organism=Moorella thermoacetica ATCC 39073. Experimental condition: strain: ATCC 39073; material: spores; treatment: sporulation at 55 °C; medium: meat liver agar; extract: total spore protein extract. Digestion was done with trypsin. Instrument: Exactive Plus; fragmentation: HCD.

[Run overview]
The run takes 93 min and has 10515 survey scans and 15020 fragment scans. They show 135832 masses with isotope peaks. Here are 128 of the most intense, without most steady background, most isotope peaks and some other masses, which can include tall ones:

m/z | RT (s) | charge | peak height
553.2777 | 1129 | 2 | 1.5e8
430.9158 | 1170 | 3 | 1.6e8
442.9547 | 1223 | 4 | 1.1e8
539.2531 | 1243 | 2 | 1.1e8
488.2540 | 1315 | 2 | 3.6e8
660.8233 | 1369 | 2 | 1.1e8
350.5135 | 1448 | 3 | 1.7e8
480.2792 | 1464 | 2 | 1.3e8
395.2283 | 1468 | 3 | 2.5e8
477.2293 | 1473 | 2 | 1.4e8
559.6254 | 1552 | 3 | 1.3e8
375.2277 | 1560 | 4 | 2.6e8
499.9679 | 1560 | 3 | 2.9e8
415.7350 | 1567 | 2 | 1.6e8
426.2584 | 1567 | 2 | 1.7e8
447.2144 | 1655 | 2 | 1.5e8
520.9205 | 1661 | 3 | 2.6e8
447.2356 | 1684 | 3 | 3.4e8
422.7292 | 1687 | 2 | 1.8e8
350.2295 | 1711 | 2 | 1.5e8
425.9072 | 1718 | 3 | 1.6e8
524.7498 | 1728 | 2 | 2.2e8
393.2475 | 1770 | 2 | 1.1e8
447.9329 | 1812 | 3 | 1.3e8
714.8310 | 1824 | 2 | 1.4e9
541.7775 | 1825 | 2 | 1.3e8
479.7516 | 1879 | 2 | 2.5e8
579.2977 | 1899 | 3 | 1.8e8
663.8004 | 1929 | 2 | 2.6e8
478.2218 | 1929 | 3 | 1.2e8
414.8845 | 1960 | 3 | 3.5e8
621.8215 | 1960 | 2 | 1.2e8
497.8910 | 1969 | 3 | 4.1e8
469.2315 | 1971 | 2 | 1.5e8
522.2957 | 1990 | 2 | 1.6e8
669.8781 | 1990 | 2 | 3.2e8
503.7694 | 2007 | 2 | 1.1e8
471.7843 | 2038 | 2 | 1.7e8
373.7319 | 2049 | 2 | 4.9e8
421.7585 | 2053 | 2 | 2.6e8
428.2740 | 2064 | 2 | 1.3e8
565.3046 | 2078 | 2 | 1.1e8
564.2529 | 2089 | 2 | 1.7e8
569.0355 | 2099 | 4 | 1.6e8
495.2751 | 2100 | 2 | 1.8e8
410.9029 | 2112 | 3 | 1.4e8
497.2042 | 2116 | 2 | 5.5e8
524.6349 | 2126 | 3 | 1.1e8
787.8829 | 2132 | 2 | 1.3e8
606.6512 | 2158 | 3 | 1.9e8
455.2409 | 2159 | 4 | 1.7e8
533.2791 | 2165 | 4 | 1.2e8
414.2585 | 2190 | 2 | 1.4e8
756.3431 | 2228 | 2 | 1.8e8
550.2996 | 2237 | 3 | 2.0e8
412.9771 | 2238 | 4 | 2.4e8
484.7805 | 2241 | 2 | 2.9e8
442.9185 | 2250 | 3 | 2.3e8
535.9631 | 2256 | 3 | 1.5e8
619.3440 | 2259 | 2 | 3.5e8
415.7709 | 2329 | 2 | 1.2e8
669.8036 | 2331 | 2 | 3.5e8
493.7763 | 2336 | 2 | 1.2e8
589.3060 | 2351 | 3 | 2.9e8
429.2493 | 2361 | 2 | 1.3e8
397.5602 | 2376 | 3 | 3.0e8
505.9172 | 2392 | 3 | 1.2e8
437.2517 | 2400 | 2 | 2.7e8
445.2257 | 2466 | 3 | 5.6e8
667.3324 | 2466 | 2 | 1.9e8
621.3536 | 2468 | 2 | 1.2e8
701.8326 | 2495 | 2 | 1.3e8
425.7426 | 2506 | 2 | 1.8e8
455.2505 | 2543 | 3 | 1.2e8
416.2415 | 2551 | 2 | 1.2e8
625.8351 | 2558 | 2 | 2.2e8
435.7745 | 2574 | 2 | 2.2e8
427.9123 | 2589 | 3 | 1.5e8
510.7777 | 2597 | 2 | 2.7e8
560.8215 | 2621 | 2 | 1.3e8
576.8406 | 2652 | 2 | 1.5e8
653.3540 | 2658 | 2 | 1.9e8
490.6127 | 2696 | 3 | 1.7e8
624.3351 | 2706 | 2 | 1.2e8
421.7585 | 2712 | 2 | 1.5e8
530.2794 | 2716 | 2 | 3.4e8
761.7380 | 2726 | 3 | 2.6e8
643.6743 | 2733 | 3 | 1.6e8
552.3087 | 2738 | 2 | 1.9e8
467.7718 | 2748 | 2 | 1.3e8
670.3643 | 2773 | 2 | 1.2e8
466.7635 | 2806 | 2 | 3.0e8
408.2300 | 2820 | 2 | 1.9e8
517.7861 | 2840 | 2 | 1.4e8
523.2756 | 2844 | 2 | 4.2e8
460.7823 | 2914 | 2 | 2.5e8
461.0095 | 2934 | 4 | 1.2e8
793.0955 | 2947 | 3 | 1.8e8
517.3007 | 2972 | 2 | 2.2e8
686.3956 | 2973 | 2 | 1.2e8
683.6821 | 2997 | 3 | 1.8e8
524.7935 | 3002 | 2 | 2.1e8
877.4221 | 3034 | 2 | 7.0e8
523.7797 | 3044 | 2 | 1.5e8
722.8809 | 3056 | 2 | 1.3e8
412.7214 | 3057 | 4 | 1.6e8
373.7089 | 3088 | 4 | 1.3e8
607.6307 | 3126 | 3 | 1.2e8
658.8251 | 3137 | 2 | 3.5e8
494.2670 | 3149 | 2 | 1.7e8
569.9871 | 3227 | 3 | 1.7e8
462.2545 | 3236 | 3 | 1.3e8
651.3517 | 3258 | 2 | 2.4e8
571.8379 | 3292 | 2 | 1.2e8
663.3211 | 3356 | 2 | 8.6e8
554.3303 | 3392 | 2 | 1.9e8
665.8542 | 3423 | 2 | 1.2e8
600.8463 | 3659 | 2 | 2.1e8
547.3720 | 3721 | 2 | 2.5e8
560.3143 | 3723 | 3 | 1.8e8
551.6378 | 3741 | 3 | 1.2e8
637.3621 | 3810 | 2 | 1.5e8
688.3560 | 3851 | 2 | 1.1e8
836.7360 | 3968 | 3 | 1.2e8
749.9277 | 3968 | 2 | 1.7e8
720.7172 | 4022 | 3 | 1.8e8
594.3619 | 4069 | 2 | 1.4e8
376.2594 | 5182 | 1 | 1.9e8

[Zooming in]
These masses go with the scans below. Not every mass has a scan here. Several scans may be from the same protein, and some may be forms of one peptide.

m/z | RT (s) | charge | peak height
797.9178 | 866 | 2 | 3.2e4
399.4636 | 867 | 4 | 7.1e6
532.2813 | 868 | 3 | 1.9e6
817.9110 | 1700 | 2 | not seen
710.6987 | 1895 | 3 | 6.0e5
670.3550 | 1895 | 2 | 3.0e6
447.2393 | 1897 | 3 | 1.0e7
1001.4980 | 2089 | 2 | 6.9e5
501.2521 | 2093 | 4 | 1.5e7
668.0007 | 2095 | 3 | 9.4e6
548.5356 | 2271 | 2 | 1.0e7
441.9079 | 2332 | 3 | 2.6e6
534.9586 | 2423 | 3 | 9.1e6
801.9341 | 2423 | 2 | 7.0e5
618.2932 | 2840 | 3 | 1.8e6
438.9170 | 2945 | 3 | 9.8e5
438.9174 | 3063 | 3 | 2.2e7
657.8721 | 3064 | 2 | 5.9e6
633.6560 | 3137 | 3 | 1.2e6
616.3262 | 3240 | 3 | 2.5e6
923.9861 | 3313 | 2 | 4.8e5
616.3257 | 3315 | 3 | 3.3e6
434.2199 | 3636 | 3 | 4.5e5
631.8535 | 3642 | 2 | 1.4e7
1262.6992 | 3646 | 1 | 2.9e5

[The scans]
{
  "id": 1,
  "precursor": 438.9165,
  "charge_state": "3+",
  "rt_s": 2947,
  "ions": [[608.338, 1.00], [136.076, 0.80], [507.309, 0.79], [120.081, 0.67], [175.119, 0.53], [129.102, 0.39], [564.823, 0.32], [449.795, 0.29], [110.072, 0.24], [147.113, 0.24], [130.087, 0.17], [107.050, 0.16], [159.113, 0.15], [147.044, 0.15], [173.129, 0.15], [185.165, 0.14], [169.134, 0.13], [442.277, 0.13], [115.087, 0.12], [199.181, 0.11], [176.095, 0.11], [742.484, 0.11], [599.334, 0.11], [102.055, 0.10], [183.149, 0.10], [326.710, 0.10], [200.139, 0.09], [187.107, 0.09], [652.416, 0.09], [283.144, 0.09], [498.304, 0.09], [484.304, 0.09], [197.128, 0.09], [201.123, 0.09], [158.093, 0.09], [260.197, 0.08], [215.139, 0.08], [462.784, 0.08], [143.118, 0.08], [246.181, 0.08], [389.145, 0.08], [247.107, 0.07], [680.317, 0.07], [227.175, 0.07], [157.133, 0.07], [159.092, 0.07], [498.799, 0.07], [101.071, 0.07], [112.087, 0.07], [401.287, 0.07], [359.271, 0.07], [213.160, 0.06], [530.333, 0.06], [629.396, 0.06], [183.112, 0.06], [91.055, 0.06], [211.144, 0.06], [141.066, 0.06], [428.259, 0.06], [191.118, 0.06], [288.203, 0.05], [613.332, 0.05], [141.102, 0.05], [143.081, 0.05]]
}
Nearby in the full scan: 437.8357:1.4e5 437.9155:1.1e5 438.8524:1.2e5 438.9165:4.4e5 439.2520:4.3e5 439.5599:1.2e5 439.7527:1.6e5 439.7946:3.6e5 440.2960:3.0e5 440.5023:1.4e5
Plausible peptides:
* VSDDRLVELIR	very strong
Assignments: {"y1": 175.119, "y2": 288.203, "y3": 401.287, "y4": 530.333, "y5": 629.396, "y6": 742.484, "y7^2": 449.795, "y8^2": 507.309, "y9^2": 564.823, "y10^2": 608.338, "b2": 187.107, "y1-17": 158.093, "y8-18^2": 498.304, "y8-17^2": 498.799, "y10-18^2": 599.334, "a2": 159.113, "Imm-E": 102.055, "Imm-R-17": 112.087}

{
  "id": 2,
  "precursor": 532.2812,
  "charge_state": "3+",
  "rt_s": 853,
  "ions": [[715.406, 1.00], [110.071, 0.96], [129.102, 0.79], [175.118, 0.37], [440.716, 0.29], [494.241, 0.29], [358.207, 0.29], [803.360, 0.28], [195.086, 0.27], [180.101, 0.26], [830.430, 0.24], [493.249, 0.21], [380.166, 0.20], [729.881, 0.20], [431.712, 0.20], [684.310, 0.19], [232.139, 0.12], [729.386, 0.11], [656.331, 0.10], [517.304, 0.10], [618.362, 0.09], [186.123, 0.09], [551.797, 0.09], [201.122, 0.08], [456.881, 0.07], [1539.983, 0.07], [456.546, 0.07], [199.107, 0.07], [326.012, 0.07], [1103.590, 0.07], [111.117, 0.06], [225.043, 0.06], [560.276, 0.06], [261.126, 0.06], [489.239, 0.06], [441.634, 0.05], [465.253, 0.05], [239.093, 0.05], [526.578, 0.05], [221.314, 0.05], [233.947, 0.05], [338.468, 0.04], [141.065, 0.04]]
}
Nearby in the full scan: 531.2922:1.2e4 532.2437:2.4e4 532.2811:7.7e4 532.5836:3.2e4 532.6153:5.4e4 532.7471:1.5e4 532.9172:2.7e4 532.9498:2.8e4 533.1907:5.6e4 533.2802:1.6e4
Plausible peptides:
* HGGGALSGKDPTKVDR	very strong
Assignments: {"y1": 175.118, "y4": 517.304, "y5": 618.362, "y6": 715.406, "y6^2": 358.207, "y7": 830.430, "y10^2": 551.797, "y15^2": 729.386, "b2": 195.086, "b5": 380.166, "b6": 493.249, "b10^2": 440.716, "b11^2": 489.239, "b10-18^2": 431.712, "a6": 465.253, "int GK": 186.123, "int PT": 199.107, "int LS": 201.122, "Imm-H": 110.071}

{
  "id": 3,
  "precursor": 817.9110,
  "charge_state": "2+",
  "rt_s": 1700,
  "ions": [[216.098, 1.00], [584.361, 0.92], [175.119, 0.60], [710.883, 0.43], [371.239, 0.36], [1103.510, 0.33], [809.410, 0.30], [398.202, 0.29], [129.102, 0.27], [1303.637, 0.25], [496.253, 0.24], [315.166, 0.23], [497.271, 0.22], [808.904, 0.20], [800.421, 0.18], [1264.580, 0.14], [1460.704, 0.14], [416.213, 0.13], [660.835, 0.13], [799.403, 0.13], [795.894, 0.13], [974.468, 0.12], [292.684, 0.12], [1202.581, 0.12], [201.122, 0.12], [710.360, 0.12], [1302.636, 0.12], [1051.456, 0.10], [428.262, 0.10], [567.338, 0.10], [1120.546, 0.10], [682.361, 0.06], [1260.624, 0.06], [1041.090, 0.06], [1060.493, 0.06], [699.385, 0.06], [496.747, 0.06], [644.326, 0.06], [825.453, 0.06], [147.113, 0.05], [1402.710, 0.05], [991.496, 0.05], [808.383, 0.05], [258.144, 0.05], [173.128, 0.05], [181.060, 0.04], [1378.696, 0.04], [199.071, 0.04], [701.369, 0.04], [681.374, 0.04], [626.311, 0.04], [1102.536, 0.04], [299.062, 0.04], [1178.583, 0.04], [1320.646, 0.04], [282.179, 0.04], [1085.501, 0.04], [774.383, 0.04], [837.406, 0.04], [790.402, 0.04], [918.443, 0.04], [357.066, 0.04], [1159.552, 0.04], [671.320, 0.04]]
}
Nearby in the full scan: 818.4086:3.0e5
Plausible peptides:
* SQVTVEYEDGRPVR	very strong
Assignments: {"y1": 175.119, "y3": 371.239, "y5": 584.361, "y6": 699.385, "y8": 991.496, "y8^2": 496.253, "y9": 1120.546, "y11": 1320.646, "y11^2": 660.835, "y12^2": 710.360, "y13^2": 774.383, "b2": 216.098, "b3": 315.166, "b4": 416.213, "b6": 644.326, "b9": 1051.456, "b11": 1264.580, "b13": 1460.704, "y5-17": 567.338, "y6-18": 681.374, "y6-17": 682.361, "y8-17": 974.468, "y9-18": 1102.536, "y9-17": 1103.510, "y10-17": 1202.581, "y11-18": 1302.636, "y11-17": 1303.637, "y12-17": 1402.710, "y12-18^2": 701.369, "b2-17": 199.071, "b4-18": 398.202, "b5-18": 497.271, "b6-18": 626.311, "precursor-18^2": 808.904, "int VT-28": 173.128, "int VT": 201.122, "precursor-18^2+i": 809.410}

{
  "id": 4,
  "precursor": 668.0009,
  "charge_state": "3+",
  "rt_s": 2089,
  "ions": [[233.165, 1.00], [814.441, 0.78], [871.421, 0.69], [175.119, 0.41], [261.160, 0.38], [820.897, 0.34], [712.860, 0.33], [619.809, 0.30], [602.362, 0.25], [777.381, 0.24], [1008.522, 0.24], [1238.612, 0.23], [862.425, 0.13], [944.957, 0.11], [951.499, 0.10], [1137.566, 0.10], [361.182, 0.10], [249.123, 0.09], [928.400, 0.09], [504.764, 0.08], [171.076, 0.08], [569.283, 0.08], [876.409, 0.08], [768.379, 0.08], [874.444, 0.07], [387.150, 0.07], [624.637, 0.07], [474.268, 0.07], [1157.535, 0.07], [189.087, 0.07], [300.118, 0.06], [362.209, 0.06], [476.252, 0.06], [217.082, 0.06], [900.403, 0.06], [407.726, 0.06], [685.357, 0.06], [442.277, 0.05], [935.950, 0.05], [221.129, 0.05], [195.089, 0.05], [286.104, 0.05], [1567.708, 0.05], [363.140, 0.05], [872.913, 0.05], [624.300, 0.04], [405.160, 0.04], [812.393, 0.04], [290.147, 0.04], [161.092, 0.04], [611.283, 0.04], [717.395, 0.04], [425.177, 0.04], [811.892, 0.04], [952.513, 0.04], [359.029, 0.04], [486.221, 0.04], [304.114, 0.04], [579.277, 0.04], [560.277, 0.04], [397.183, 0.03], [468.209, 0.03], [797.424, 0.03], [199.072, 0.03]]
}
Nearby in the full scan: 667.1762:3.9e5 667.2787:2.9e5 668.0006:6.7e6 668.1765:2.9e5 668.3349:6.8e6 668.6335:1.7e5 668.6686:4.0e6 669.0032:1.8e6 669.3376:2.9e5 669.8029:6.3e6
Plausible peptides:
* LFTSESVTEGHPDKIADR	very strong
Assignments: {"y1": 175.119, "y2": 290.147, "y3": 361.182, "y4": 474.268, "y5": 602.362, "y6": 717.395, "y7": 814.441, "y7^2": 407.726, "y8": 951.499, "y8^2": 476.252, "y9": 1008.522, "y9^2": 504.764, "y10": 1137.566, "y10^2": 569.283, "y11": 1238.612, "y11^2": 619.809, "y13^2": 712.860, "y14^2": 777.381, "y15^2": 820.897, "y16^2": 871.421, "y17^2": 944.957, "b2": 261.160, "b3": 362.209, "y14-18^2": 768.379, "y15-18^2": 811.892, "y17-18^2": 935.950, "b5-18": 560.277, "a2": 233.165, "int TS-28": 161.092, "int TS-18": 171.076, "int TS": 189.087, "int GH": 195.089, "int SE-18": 199.072, "int SE": 217.082, "int FT-28": 221.129, "int FT": 249.123, "int SES-18": 286.104, "int SES": 304.114, "int TSES": 405.160, "int TEGH": 425.177, "y15-18^2+i": 812.393}

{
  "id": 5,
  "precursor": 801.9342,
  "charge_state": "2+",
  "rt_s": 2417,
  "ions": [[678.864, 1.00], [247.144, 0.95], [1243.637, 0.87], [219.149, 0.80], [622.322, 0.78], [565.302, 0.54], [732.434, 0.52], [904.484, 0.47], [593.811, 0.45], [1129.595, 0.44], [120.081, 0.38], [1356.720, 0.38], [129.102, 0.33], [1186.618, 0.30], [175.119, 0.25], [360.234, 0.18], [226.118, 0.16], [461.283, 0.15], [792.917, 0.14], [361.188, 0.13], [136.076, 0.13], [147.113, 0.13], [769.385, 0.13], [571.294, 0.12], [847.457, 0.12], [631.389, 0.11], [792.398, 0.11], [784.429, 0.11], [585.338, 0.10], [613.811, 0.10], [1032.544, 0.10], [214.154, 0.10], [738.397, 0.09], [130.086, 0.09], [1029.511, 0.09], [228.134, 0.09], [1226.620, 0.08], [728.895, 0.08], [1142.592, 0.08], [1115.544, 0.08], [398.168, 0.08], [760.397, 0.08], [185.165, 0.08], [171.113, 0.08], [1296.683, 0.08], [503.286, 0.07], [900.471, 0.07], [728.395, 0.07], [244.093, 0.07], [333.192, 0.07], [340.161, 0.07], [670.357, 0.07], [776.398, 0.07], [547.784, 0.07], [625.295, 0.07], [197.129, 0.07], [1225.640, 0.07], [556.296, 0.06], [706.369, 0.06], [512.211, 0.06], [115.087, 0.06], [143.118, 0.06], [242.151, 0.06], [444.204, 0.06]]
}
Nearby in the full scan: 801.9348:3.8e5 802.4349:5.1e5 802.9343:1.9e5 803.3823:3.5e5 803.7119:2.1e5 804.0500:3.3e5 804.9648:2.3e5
Plausible peptides:
* FVIGGPQGDTGLTGRK	very strong
Assignments: {"y1": 147.113, "y4": 461.283, "y6": 631.389, "y7": 732.434, "y8": 847.457, "y9": 904.484, "y10": 1032.544, "y11": 1129.595, "y11^2": 565.302, "y12": 1186.618, "y12^2": 593.811, "y13^2": 622.322, "y14": 1356.720, "y14^2": 678.864, "y15^2": 728.395, "b2": 247.144, "b11": 1029.511, "b12": 1142.592, "b13": 1243.637, "y1-18": 129.102, "y1-17": 130.086, "y11-18^2": 556.296, "y13-17^2": 613.811, "y14-17^2": 670.357, "b8-18": 738.397, "a2": 219.149, "int IG-28": 143.118, "int IG": 171.113, "int PQ": 226.118, "int IGG": 228.134, "int GGPQ": 340.161, "int PQGD": 398.168, "Imm-F": 120.081, "y15^2+i": 728.895}

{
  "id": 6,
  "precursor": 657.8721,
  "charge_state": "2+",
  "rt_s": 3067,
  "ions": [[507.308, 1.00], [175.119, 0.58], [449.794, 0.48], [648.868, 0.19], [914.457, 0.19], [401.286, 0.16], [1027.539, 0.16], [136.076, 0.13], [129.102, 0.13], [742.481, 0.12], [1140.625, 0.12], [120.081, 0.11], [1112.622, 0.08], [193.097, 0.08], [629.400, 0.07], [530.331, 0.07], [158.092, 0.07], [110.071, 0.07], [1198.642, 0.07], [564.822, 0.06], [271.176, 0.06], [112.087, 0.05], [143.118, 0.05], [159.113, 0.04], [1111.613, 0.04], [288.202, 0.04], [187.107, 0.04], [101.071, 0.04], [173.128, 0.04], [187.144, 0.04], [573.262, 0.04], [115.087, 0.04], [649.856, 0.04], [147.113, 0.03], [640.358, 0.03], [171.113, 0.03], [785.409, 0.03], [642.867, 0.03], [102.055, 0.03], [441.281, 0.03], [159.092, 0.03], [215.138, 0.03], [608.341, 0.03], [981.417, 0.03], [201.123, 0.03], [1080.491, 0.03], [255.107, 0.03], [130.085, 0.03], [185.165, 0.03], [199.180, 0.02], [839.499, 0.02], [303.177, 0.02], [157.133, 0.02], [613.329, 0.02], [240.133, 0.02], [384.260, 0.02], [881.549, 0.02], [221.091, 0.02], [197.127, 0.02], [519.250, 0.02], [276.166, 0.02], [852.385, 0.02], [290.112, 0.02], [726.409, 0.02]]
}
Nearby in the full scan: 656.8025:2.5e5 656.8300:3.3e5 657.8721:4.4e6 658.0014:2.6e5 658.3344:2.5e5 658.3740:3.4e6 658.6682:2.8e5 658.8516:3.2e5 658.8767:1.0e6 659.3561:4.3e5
Same neutral mass as scan 1, in a different charge state, but 2 min later. Shared peaks include scan 1's y3, y4, y5, y6, y7^2, y8^2, y9^2 and y10^2.
Plausible peptides:
* VSDDRLVELIR	very strong
Assignments: {"y1": 175.119, "y2": 288.202, "y3": 401.286, "y4": 530.331, "y5": 629.400, "y6": 742.481, "y7^2": 449.794, "y8^2": 507.308, "y9^2": 564.822, "y10^2": 608.341, "b2": 187.107, "b5": 573.262, "b7": 785.409, "b8": 914.457, "b9": 1027.539, "b10": 1140.625, "y1-17": 158.092, "y2-17": 271.176, "y3-17": 384.260, "y7-17": 881.549, "y7-17^2": 441.281, "y9-17": 1111.613, "y10-17": 1198.642, "a2": 159.113, "a10": 1112.622, "precursor-18^2": 648.868, "Imm-E": 102.055, "Imm-R-17": 112.087}

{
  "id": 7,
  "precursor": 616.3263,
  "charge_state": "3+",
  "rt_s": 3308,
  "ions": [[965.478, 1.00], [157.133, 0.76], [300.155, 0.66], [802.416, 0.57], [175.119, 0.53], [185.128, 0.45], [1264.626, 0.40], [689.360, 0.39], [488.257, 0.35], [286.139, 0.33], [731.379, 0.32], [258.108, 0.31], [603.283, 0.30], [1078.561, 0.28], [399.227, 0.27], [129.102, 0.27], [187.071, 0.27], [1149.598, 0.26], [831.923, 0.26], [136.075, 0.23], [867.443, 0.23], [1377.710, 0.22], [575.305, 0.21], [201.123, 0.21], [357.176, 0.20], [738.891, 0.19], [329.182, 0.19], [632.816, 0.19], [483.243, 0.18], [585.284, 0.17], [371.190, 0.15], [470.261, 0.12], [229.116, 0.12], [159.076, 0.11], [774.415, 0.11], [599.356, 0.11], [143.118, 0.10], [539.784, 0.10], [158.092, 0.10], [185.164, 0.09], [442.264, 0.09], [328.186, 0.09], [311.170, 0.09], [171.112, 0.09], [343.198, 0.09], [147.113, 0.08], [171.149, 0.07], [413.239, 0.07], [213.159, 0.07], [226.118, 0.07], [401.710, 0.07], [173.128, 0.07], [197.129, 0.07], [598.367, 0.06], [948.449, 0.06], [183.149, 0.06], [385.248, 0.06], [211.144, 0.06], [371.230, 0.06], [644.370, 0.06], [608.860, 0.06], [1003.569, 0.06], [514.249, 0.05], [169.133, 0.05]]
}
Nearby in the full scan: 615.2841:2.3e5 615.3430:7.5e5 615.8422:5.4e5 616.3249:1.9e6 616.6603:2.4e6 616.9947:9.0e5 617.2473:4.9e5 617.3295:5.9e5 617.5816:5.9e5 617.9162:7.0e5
Plausible peptides:
* IADAVLDAIYAKDNQAR	very strong
Assignments: {"y1": 175.119, "y4": 488.257, "y5": 603.283, "y6": 731.379, "y7": 802.416, "y7^2": 401.710, "y8": 965.478, "y8^2": 483.243, "y9": 1078.561, "y9^2": 539.784, "y10": 1149.598, "y10^2": 575.305, "y11": 1264.626, "y11^2": 632.816, "y12": 1377.710, "y12^2": 689.360, "y13^2": 738.891, "y14^2": 774.415, "y15^2": 831.923, "y16^2": 867.443, "b2": 185.128, "b3": 300.155, "b4": 371.190, "b5": 470.261, "y1-17": 158.092, "y8-17": 948.449, "a2": 157.133, "a4": 343.198, "a5": 442.264, "int AV-28": 143.118, "int AD-28": 159.076, "int AV": 171.112, "int VL-28": 185.164, "int AD": 187.071, "int LD-28": 201.123, "int VL": 213.159, "int LD": 229.116, "int ADA": 258.108, "int DAV": 286.139, "int VLD": 328.186, "int ADAV": 357.176, "int LDAI": 413.239, "Imm-Y": 136.075}

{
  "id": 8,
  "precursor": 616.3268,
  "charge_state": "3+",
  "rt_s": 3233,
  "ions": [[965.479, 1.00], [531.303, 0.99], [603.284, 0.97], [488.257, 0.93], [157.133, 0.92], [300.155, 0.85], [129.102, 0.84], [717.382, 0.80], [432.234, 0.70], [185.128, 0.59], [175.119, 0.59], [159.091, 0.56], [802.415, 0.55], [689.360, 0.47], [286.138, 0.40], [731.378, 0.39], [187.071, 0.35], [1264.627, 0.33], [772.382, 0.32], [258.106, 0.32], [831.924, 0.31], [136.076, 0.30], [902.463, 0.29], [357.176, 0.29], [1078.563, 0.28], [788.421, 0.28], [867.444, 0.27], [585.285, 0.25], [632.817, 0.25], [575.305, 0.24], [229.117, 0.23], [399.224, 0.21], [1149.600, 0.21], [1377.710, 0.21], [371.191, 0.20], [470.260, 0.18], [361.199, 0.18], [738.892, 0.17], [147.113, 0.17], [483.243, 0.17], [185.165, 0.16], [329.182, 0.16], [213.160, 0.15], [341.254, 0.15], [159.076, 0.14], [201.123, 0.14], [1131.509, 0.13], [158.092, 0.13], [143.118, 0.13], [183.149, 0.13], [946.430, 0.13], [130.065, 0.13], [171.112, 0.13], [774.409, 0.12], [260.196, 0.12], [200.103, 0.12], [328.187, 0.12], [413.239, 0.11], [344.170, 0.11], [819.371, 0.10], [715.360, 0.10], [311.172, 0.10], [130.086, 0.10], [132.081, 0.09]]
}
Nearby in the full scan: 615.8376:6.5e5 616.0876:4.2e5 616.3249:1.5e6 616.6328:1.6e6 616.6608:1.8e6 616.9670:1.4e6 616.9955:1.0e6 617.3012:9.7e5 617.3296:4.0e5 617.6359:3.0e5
The same precursor as scan 7. The peaks in common include scan 7's y11, y11^2, y12, y12^2, y13^2, y14^2, y15^2 and y16^2.
Plausible peptides:
* IADAVLDAIYAKDNQAR	very strong
Assignments: {"y1": 175.119, "y4": 488.257, "y5": 603.284, "y6": 731.378, "y7": 802.415, "y8": 965.479, "y8^2": 483.243, "y9": 1078.563, "y10": 1149.600, "y10^2": 575.305, "y11": 1264.627, "y11^2": 632.817, "y12": 1377.710, "y12^2": 689.360, "y13^2": 738.892, "y14^2": 774.409, "y15^2": 831.924, "y16^2": 867.444, "b2": 185.128, "b3": 300.155, "b4": 371.191, "b5": 470.260, "y1-17": 158.092, "a2": 157.133, "int AV-28": 143.118, "int AD-28": 159.076, "int AV": 171.112, "int VL-28": 185.165, "int AD": 187.071, "int QA": 200.103, "int LD-28": 201.123, "int VL": 213.160, "int LD": 229.117, "int ADA": 258.106, "int DAV": 286.138, "int VLD": 328.187, "int ADAV": 357.176, "int DAVL": 399.224, "int LDAI": 413.239, "Imm-Y": 136.076}

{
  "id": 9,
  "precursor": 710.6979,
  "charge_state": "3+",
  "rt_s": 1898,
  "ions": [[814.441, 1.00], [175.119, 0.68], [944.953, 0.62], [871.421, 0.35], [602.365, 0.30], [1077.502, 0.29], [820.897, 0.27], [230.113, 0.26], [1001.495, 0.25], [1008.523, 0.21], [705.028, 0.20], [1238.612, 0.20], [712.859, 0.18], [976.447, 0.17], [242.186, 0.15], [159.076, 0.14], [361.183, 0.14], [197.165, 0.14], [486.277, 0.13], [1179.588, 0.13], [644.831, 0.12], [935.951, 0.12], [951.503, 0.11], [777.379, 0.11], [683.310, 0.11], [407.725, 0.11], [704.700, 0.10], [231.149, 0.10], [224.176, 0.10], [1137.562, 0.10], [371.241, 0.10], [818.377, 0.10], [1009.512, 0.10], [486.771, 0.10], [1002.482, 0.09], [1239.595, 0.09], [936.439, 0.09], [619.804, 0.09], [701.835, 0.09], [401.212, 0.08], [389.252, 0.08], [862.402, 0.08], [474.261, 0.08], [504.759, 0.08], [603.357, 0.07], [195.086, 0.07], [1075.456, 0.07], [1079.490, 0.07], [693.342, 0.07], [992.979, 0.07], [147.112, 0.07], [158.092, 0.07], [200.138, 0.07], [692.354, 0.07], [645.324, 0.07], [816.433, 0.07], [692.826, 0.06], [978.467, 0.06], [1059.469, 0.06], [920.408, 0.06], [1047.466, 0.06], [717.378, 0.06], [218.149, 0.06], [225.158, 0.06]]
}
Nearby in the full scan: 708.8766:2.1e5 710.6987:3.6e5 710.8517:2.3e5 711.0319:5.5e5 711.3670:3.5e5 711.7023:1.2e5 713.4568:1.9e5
Relative to scan 4, the neutral mass is about 128.09 Da heavier. The peaks in common include that scan's y10, y11, y11^2, y13^2, y14^2, y15^2, y16^2 and y17^2. Shifted by that mass: scan 4's b2 to 389.252 (b3 here).
Plausible peptides:
* KLFTSESVTEGHPDKIADR	very strong
Assignments: {"y1": 175.119, "y3": 361.183, "y4": 474.261, "y5": 602.365, "y7": 814.441, "y7^2": 407.725, "y8": 951.503, "y9": 1008.523, "y9^2": 504.759, "y10": 1137.562, "y11": 1238.612, "y11^2": 619.804, "y13^2": 712.859, "y14^2": 777.379, "y15^2": 820.897, "y16^2": 871.421, "y17^2": 944.953, "y18^2": 1001.495, "b2": 242.186, "b3": 389.252, "b11": 1179.588, "y1-17": 158.092, "y17-18^2": 935.951, "y17-17^2": 936.439, "y18-17^2": 992.979, "b2-18": 224.176, "b2-17": 225.158, "b3-18": 371.241, "precursor-18^3": 704.700, "precursor-17^3": 705.028, "int GH": 195.086}
Likely interfering peptide: SAAITGTGSC[+57.0215]LPER, charge 2, m/z 710.35; its peaks: b2 159.076, b3 230.113, y3 401.212, y7 818.377, y9 976.447, y10 1077.502

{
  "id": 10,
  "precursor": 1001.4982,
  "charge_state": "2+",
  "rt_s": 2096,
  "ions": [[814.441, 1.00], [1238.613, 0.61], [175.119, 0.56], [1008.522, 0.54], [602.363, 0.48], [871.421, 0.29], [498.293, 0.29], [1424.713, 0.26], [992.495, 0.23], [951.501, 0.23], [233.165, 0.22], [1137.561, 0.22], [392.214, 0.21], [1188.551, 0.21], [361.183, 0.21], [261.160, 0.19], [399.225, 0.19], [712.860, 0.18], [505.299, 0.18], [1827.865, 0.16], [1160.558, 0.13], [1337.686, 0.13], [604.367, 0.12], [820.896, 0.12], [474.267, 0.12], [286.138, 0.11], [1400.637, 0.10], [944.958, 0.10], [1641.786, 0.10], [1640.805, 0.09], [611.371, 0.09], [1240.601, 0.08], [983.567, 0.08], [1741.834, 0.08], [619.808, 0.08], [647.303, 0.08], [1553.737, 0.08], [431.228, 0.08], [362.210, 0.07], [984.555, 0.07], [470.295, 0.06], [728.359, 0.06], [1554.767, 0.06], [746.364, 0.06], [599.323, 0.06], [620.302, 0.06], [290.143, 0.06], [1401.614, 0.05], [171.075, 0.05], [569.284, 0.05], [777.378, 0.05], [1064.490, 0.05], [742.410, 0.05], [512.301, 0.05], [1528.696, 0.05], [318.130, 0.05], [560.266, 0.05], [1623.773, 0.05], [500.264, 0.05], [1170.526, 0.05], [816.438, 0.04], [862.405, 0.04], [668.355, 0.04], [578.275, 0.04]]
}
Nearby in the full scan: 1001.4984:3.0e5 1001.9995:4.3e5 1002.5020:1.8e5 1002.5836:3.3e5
Same neutral mass as scan 4, at another charge and at about the same time. Shared peaks include scan 4's y10^2, y11, y11^2, y13^2, y14^2, y15^2, y16^2 and y17^2.
Plausible peptides:
* LFTSESVTEGHPDKIADR	very strong
Assignments: {"y1": 175.119, "y2": 290.143, "y3": 361.183, "y4": 474.267, "y5": 602.363, "y7": 814.441, "y8": 951.501, "y9": 1008.522, "y10": 1137.561, "y10^2": 569.284, "y11": 1238.613, "y11^2": 619.808, "y12": 1337.686, "y13": 1424.713, "y13^2": 712.860, "y14^2": 777.378, "y15^2": 820.896, "y16": 1741.834, "y16^2": 871.421, "y17^2": 944.958, "b2": 261.160, "b3": 362.210, "b11": 1188.551, "b13": 1400.637, "b17": 1827.865, "b4-18": 431.228, "b5-18": 560.266, "b6-18": 647.303, "b7-18": 746.364, "a2": 233.165, "a11": 1160.558, "precursor-18^2": 992.495, "int TSE": 318.130}

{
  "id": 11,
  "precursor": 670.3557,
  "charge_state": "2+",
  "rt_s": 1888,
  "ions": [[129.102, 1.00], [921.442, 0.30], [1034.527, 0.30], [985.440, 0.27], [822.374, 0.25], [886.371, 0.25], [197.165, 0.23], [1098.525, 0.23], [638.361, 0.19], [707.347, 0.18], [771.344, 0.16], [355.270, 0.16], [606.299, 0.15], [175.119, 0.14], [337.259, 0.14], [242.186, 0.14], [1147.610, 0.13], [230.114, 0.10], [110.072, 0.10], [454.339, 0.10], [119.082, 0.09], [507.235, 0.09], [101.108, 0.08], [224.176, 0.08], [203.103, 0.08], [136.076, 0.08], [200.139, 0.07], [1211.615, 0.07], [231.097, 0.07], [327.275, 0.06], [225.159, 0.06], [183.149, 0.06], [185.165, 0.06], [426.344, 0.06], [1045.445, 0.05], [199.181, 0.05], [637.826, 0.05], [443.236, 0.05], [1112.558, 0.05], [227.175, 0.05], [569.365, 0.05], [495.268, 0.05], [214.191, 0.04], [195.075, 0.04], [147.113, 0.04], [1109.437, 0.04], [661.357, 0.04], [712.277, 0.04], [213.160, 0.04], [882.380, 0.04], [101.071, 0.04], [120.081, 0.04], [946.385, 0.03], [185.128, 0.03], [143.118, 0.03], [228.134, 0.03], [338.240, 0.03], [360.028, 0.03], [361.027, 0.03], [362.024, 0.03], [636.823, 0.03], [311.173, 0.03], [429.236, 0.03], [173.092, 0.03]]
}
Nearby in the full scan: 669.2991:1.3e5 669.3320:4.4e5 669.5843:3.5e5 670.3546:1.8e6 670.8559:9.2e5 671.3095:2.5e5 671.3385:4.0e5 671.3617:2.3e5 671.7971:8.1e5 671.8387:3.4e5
Plausible peptides:
* KLIVDTYGGM[+15.9949]AR	very strong
Assignments: {"y1": 175.119, "y5": 507.235, "y7": 771.344, "y8": 886.371, "y9": 985.440, "y10": 1098.525, "y11": 1211.615, "b2": 242.186, "b3": 355.270, "b4": 454.339, "b5": 569.365, "y5-64": 443.236, "y6-64": 606.299, "y7-64": 707.347, "y8-64": 822.374, "y9-64": 921.442, "y10-64": 1034.527, "y11-64": 1147.610, "b2-18": 224.176, "b2-17": 225.159, "b3-18": 337.259, "b3-17": 338.240, "a1": 101.108, "a2": 214.191, "a3": 327.275, "a4": 426.344, "int IVDT": 429.236, "Imm-Y": 136.076}

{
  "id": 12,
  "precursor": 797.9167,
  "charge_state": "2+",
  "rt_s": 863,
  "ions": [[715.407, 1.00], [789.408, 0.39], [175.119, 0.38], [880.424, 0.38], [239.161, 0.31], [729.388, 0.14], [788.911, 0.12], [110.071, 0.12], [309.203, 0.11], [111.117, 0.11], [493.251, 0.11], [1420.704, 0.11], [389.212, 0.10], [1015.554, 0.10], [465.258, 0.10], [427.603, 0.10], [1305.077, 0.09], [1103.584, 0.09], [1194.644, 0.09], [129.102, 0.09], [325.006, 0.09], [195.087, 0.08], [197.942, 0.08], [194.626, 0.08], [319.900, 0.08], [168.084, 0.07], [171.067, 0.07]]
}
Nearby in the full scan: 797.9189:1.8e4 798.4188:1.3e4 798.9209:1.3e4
Same neutral mass as scan 2, in a different charge state and at about the same time. Recurring here: scan 2's b2, b6, y1, y6 and y15^2.
Plausible peptides:
* HGGGALSGKDPTKVDR	strong
Assignments: {"y1": 175.119, "y3": 389.212, "y6": 715.407, "y9": 1015.554, "y15^2": 729.388, "b2": 195.087, "b6": 493.251, "b10": 880.424, "b15": 1420.704, "a6": 465.258, "precursor-18^2": 788.911, "precursor-17^2": 789.408, "Imm-H": 110.071}

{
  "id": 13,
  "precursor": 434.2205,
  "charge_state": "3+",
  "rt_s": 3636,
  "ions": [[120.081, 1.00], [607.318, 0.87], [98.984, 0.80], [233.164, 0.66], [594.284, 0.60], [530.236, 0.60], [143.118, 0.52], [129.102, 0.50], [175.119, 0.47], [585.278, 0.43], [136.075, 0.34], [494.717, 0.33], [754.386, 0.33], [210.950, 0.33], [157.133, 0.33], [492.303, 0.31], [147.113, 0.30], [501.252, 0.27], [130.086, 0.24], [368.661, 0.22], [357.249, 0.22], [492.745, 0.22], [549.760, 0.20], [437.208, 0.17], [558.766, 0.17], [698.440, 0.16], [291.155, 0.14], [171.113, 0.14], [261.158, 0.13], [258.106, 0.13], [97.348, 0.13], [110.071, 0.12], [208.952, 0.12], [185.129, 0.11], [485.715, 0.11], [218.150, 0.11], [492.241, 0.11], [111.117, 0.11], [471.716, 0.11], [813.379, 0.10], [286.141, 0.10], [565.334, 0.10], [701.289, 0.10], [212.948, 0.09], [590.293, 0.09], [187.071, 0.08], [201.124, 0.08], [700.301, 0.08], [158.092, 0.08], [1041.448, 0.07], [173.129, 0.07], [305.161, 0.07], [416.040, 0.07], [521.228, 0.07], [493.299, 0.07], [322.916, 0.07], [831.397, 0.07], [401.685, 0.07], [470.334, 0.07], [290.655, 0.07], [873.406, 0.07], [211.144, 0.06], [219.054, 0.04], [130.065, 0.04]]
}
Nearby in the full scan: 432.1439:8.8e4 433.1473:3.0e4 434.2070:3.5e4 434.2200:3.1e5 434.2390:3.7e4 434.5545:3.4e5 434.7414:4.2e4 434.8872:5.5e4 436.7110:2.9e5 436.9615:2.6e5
Relative to scan 7, the neutral mass is about 546.32 Da lighter. The peaks in common include that scan's b2. Shifted by that mass, divided by the ion's charge: scan 7's y12 to 831.397 (y7 here), y14^2 to 501.252 (y9^2 here), y15^2 to 558.766 (y10^2 here), y16^2 to 594.284 (y11^2 here).
Plausible peptides:
* IADAVLDAIYAK, carrying a calcium ion in place of two protons (+37.947 Da) at an undetermined site	strong
Assignments: {"y1": 147.113, "y2": 218.150, "y5": 565.334, "y7": 831.397, "y9^2": 501.252, "y10^2": 558.766, "y11^2": 594.284, "b2": 185.129, "y1-18": 129.102, "y1-17": 130.086, "y2-17": 201.124, "y6-18": 700.301, "y7-18": 813.379, "y9-17^2": 492.745, "y10-18^2": 549.760, "y11-18^2": 585.278, "a2": 157.133, "int ADA": 258.106, "int DAV": 286.141, "Imm-Y": 136.075}

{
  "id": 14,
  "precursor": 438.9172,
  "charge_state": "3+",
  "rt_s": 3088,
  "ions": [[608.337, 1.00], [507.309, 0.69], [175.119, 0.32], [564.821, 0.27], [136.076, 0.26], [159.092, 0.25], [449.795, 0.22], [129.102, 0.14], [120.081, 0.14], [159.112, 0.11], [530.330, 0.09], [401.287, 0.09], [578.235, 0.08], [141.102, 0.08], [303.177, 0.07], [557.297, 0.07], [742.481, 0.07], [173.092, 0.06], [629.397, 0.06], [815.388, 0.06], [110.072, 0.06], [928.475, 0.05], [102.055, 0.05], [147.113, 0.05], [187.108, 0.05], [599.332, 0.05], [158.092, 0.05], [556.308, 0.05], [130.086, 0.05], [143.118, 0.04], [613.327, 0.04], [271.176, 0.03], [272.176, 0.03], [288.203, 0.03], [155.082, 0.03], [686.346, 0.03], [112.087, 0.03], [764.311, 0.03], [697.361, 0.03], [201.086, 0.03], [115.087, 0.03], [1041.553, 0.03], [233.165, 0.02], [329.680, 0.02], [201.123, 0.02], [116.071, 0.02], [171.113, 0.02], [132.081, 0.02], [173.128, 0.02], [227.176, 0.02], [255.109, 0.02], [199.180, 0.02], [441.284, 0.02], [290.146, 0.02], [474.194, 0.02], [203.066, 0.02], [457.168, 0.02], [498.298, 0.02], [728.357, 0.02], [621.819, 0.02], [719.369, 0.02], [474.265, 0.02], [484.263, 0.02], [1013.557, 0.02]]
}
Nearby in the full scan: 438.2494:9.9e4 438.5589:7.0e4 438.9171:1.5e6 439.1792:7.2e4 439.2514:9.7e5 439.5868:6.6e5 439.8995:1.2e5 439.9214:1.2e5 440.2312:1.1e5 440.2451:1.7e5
The same neutral mass as scan 6, in a different charge state and at about the same time. Shared peaks include that scan's y3, y4, y5, y6, y7^2, y8^2, y9^2 and y10^2.
Plausible peptides:
* VSDDRLVELIR	very strong
Assignments: {"y1": 175.119, "y2": 288.203, "y3": 401.287, "y4": 530.330, "y5": 629.397, "y6": 742.481, "y7^2": 449.795, "y8^2": 507.309, "y9^2": 564.821, "y10^2": 608.337, "b2": 187.108, "b6": 686.346, "y1-17": 158.092, "y2-17": 271.176, "y7-17^2": 441.284, "y8-18^2": 498.298, "y9-17^2": 556.308, "y10-18^2": 599.332, "a2": 159.112, "int LI-28": 199.180, "int SD": 203.066, "int LI": 227.176, "int SDDR": 474.194, "Imm-E": 102.055, "Imm-R-17": 112.087}

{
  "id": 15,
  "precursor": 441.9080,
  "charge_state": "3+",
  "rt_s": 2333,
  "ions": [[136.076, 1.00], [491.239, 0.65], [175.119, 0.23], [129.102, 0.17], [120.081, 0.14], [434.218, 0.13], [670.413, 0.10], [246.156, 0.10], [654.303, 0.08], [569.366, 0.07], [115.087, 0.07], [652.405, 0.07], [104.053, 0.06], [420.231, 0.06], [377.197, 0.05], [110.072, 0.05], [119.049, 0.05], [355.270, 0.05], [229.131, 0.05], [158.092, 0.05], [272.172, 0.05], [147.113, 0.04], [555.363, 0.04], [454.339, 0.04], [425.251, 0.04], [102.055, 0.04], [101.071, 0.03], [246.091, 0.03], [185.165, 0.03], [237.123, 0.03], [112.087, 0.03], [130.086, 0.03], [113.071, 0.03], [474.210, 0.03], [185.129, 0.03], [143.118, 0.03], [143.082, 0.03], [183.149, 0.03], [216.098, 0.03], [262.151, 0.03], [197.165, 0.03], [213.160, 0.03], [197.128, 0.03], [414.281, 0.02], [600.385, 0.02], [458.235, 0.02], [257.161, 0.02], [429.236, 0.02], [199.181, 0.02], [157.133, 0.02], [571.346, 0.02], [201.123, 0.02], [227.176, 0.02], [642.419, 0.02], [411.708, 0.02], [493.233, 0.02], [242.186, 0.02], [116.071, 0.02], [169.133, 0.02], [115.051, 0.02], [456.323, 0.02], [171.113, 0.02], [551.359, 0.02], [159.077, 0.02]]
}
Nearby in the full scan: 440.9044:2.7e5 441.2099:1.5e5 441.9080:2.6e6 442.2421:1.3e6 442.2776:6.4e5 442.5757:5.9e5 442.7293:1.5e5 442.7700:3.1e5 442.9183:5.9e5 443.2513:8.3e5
Against scan 11, this peptide measures about 15.99 Da lighter. Shared peaks include that scan's b2, b3, b4, b5 and y1. Shifted by that mass: scan 11's y5 to 491.239.
Plausible peptides:
* KLIVDTYGGMAR	very strong
Assignments: {"y1": 175.119, "y2": 246.156, "y3": 377.197, "y4": 434.218, "y5": 491.239, "y6": 654.303, "b2": 242.186, "b3": 355.270, "b4": 454.339, "b5": 569.366, "b6": 670.413, "y1-17": 158.092, "y2-17": 229.131, "y5-17": 474.210, "b3-18^2": 169.133, "b5-18": 551.359, "b6-18": 652.405, "a6": 642.419, "int GG": 115.051, "int IV-28": 185.165, "int LI-28": 199.181, "int IV": 213.160, "int LI": 227.176, "int GGM": 246.091, "int IVDT": 429.236, "Imm-M": 104.053, "Imm-R-17": 112.087, "Imm-Y": 136.076}

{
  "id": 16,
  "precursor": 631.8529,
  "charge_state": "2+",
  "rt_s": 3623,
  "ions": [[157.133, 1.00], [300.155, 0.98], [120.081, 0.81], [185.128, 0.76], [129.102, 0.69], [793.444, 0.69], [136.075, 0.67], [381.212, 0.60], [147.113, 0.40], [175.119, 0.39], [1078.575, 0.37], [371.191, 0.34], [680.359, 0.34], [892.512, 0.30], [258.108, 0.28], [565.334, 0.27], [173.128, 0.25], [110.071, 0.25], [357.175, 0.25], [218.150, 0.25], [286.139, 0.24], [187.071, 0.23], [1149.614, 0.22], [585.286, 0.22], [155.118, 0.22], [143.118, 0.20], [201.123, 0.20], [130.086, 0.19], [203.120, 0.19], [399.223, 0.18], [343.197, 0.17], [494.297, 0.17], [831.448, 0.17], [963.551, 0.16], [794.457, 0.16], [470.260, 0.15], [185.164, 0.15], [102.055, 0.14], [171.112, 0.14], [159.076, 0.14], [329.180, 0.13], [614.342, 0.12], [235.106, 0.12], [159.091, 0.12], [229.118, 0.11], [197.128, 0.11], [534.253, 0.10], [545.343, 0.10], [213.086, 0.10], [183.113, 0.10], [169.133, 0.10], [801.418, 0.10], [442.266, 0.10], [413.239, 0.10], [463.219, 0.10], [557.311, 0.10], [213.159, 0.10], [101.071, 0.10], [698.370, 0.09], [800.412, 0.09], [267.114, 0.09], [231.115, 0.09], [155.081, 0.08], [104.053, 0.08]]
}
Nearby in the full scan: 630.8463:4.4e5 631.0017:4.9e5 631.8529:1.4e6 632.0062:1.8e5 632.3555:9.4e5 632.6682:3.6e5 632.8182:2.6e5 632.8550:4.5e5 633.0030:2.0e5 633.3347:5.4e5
Relative to scan 13, this peptide measures about 37.95 Da lighter. Recurring here: scan 13's b2, y1, y2 and y5. Moved by the same mass: that scan's y7 to 793.444.
Plausible peptides:
* IADAVLDAIYAK	very strong
Assignments: {"y1": 147.113, "y2": 218.150, "y3": 381.212, "y4": 494.297, "y5": 565.334, "y6": 680.359, "y7": 793.444, "y8": 892.512, "y9": 963.551, "y10": 1078.575, "y11": 1149.614, "b2": 185.128, "b3": 300.155, "b4": 371.191, "b5": 470.260, "b7": 698.370, "y1-18": 129.102, "y1-17": 130.086, "y2-17": 201.123, "a2": 157.133, "a4": 343.197, "a5": 442.266, "int AV-28": 143.118, "int AD-28": 159.076, "int AV": 171.112, "int VL-28": 185.164, "int AD": 187.071, "int VL": 213.159, "int LD": 229.118, "int YA": 235.106, "int ADA": 258.108, "int DAV": 286.139, "int ADAV": 357.175, "int DAVL": 399.223, "int LDAI": 413.239, "int DAIY": 463.219, "Imm-Y": 136.075}

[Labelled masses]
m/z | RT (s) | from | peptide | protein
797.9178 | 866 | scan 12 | HGGGALSGKDPTKVDR | metK
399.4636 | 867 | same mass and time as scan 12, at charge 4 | HGGGALSGKDPTKVDR | metK
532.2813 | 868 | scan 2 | HGGGALSGKDPTKVDR | metK
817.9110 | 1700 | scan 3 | SQVTVEYEDGRPVR | metK
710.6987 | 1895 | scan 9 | KLFTSESVTEGHPDKIADR | metK
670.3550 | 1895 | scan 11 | KLIVDTYGGM[+15.9949]AR | metK
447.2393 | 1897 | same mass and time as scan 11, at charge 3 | KLIVDTYGGM[+15.9949]AR | metK
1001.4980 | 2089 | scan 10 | LFTSESVTEGHPDKIADR | metK
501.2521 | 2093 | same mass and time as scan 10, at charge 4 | LFTSESVTEGHPDKIADR | metK
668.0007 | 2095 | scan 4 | LFTSESVTEGHPDKIADR | metK
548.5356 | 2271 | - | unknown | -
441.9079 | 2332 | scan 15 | KLIVDTYGGMAR | metK
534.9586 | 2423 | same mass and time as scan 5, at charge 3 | FVIGGPQGDTGLTGRK | metK
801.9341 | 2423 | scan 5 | FVIGGPQGDTGLTGRK | metK
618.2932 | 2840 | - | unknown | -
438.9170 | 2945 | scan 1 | VSDDRLVELIR | metK
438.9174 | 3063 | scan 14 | VSDDRLVELIR | metK
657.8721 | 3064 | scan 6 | VSDDRLVELIR | metK
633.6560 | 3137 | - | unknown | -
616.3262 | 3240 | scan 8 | IADAVLDAIYAKDNQAR | metK
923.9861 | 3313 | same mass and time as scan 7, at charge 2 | IADAVLDAIYAKDNQAR | metK
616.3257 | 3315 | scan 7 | IADAVLDAIYAKDNQAR | metK
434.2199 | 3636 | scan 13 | IADAVLDAIYAK, carrying a calcium ion in place of two protons (+37.947 Da) at an undetermined site | metK
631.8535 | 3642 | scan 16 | IADAVLDAIYAK | metK
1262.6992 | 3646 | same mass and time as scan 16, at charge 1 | IADAVLDAIYAK | metK

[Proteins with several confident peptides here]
- Scans 1, 2, 3, 4, 5, 6, 7, 8, 9, 10, 11, 12, 13, 14, 15 and 16: 9 peptides of S-adenosylmethionine synthase (metK, Q2RK28). These scans cover residues 4-39, 177-190, 241-283 and 331-341 of its 395 residues.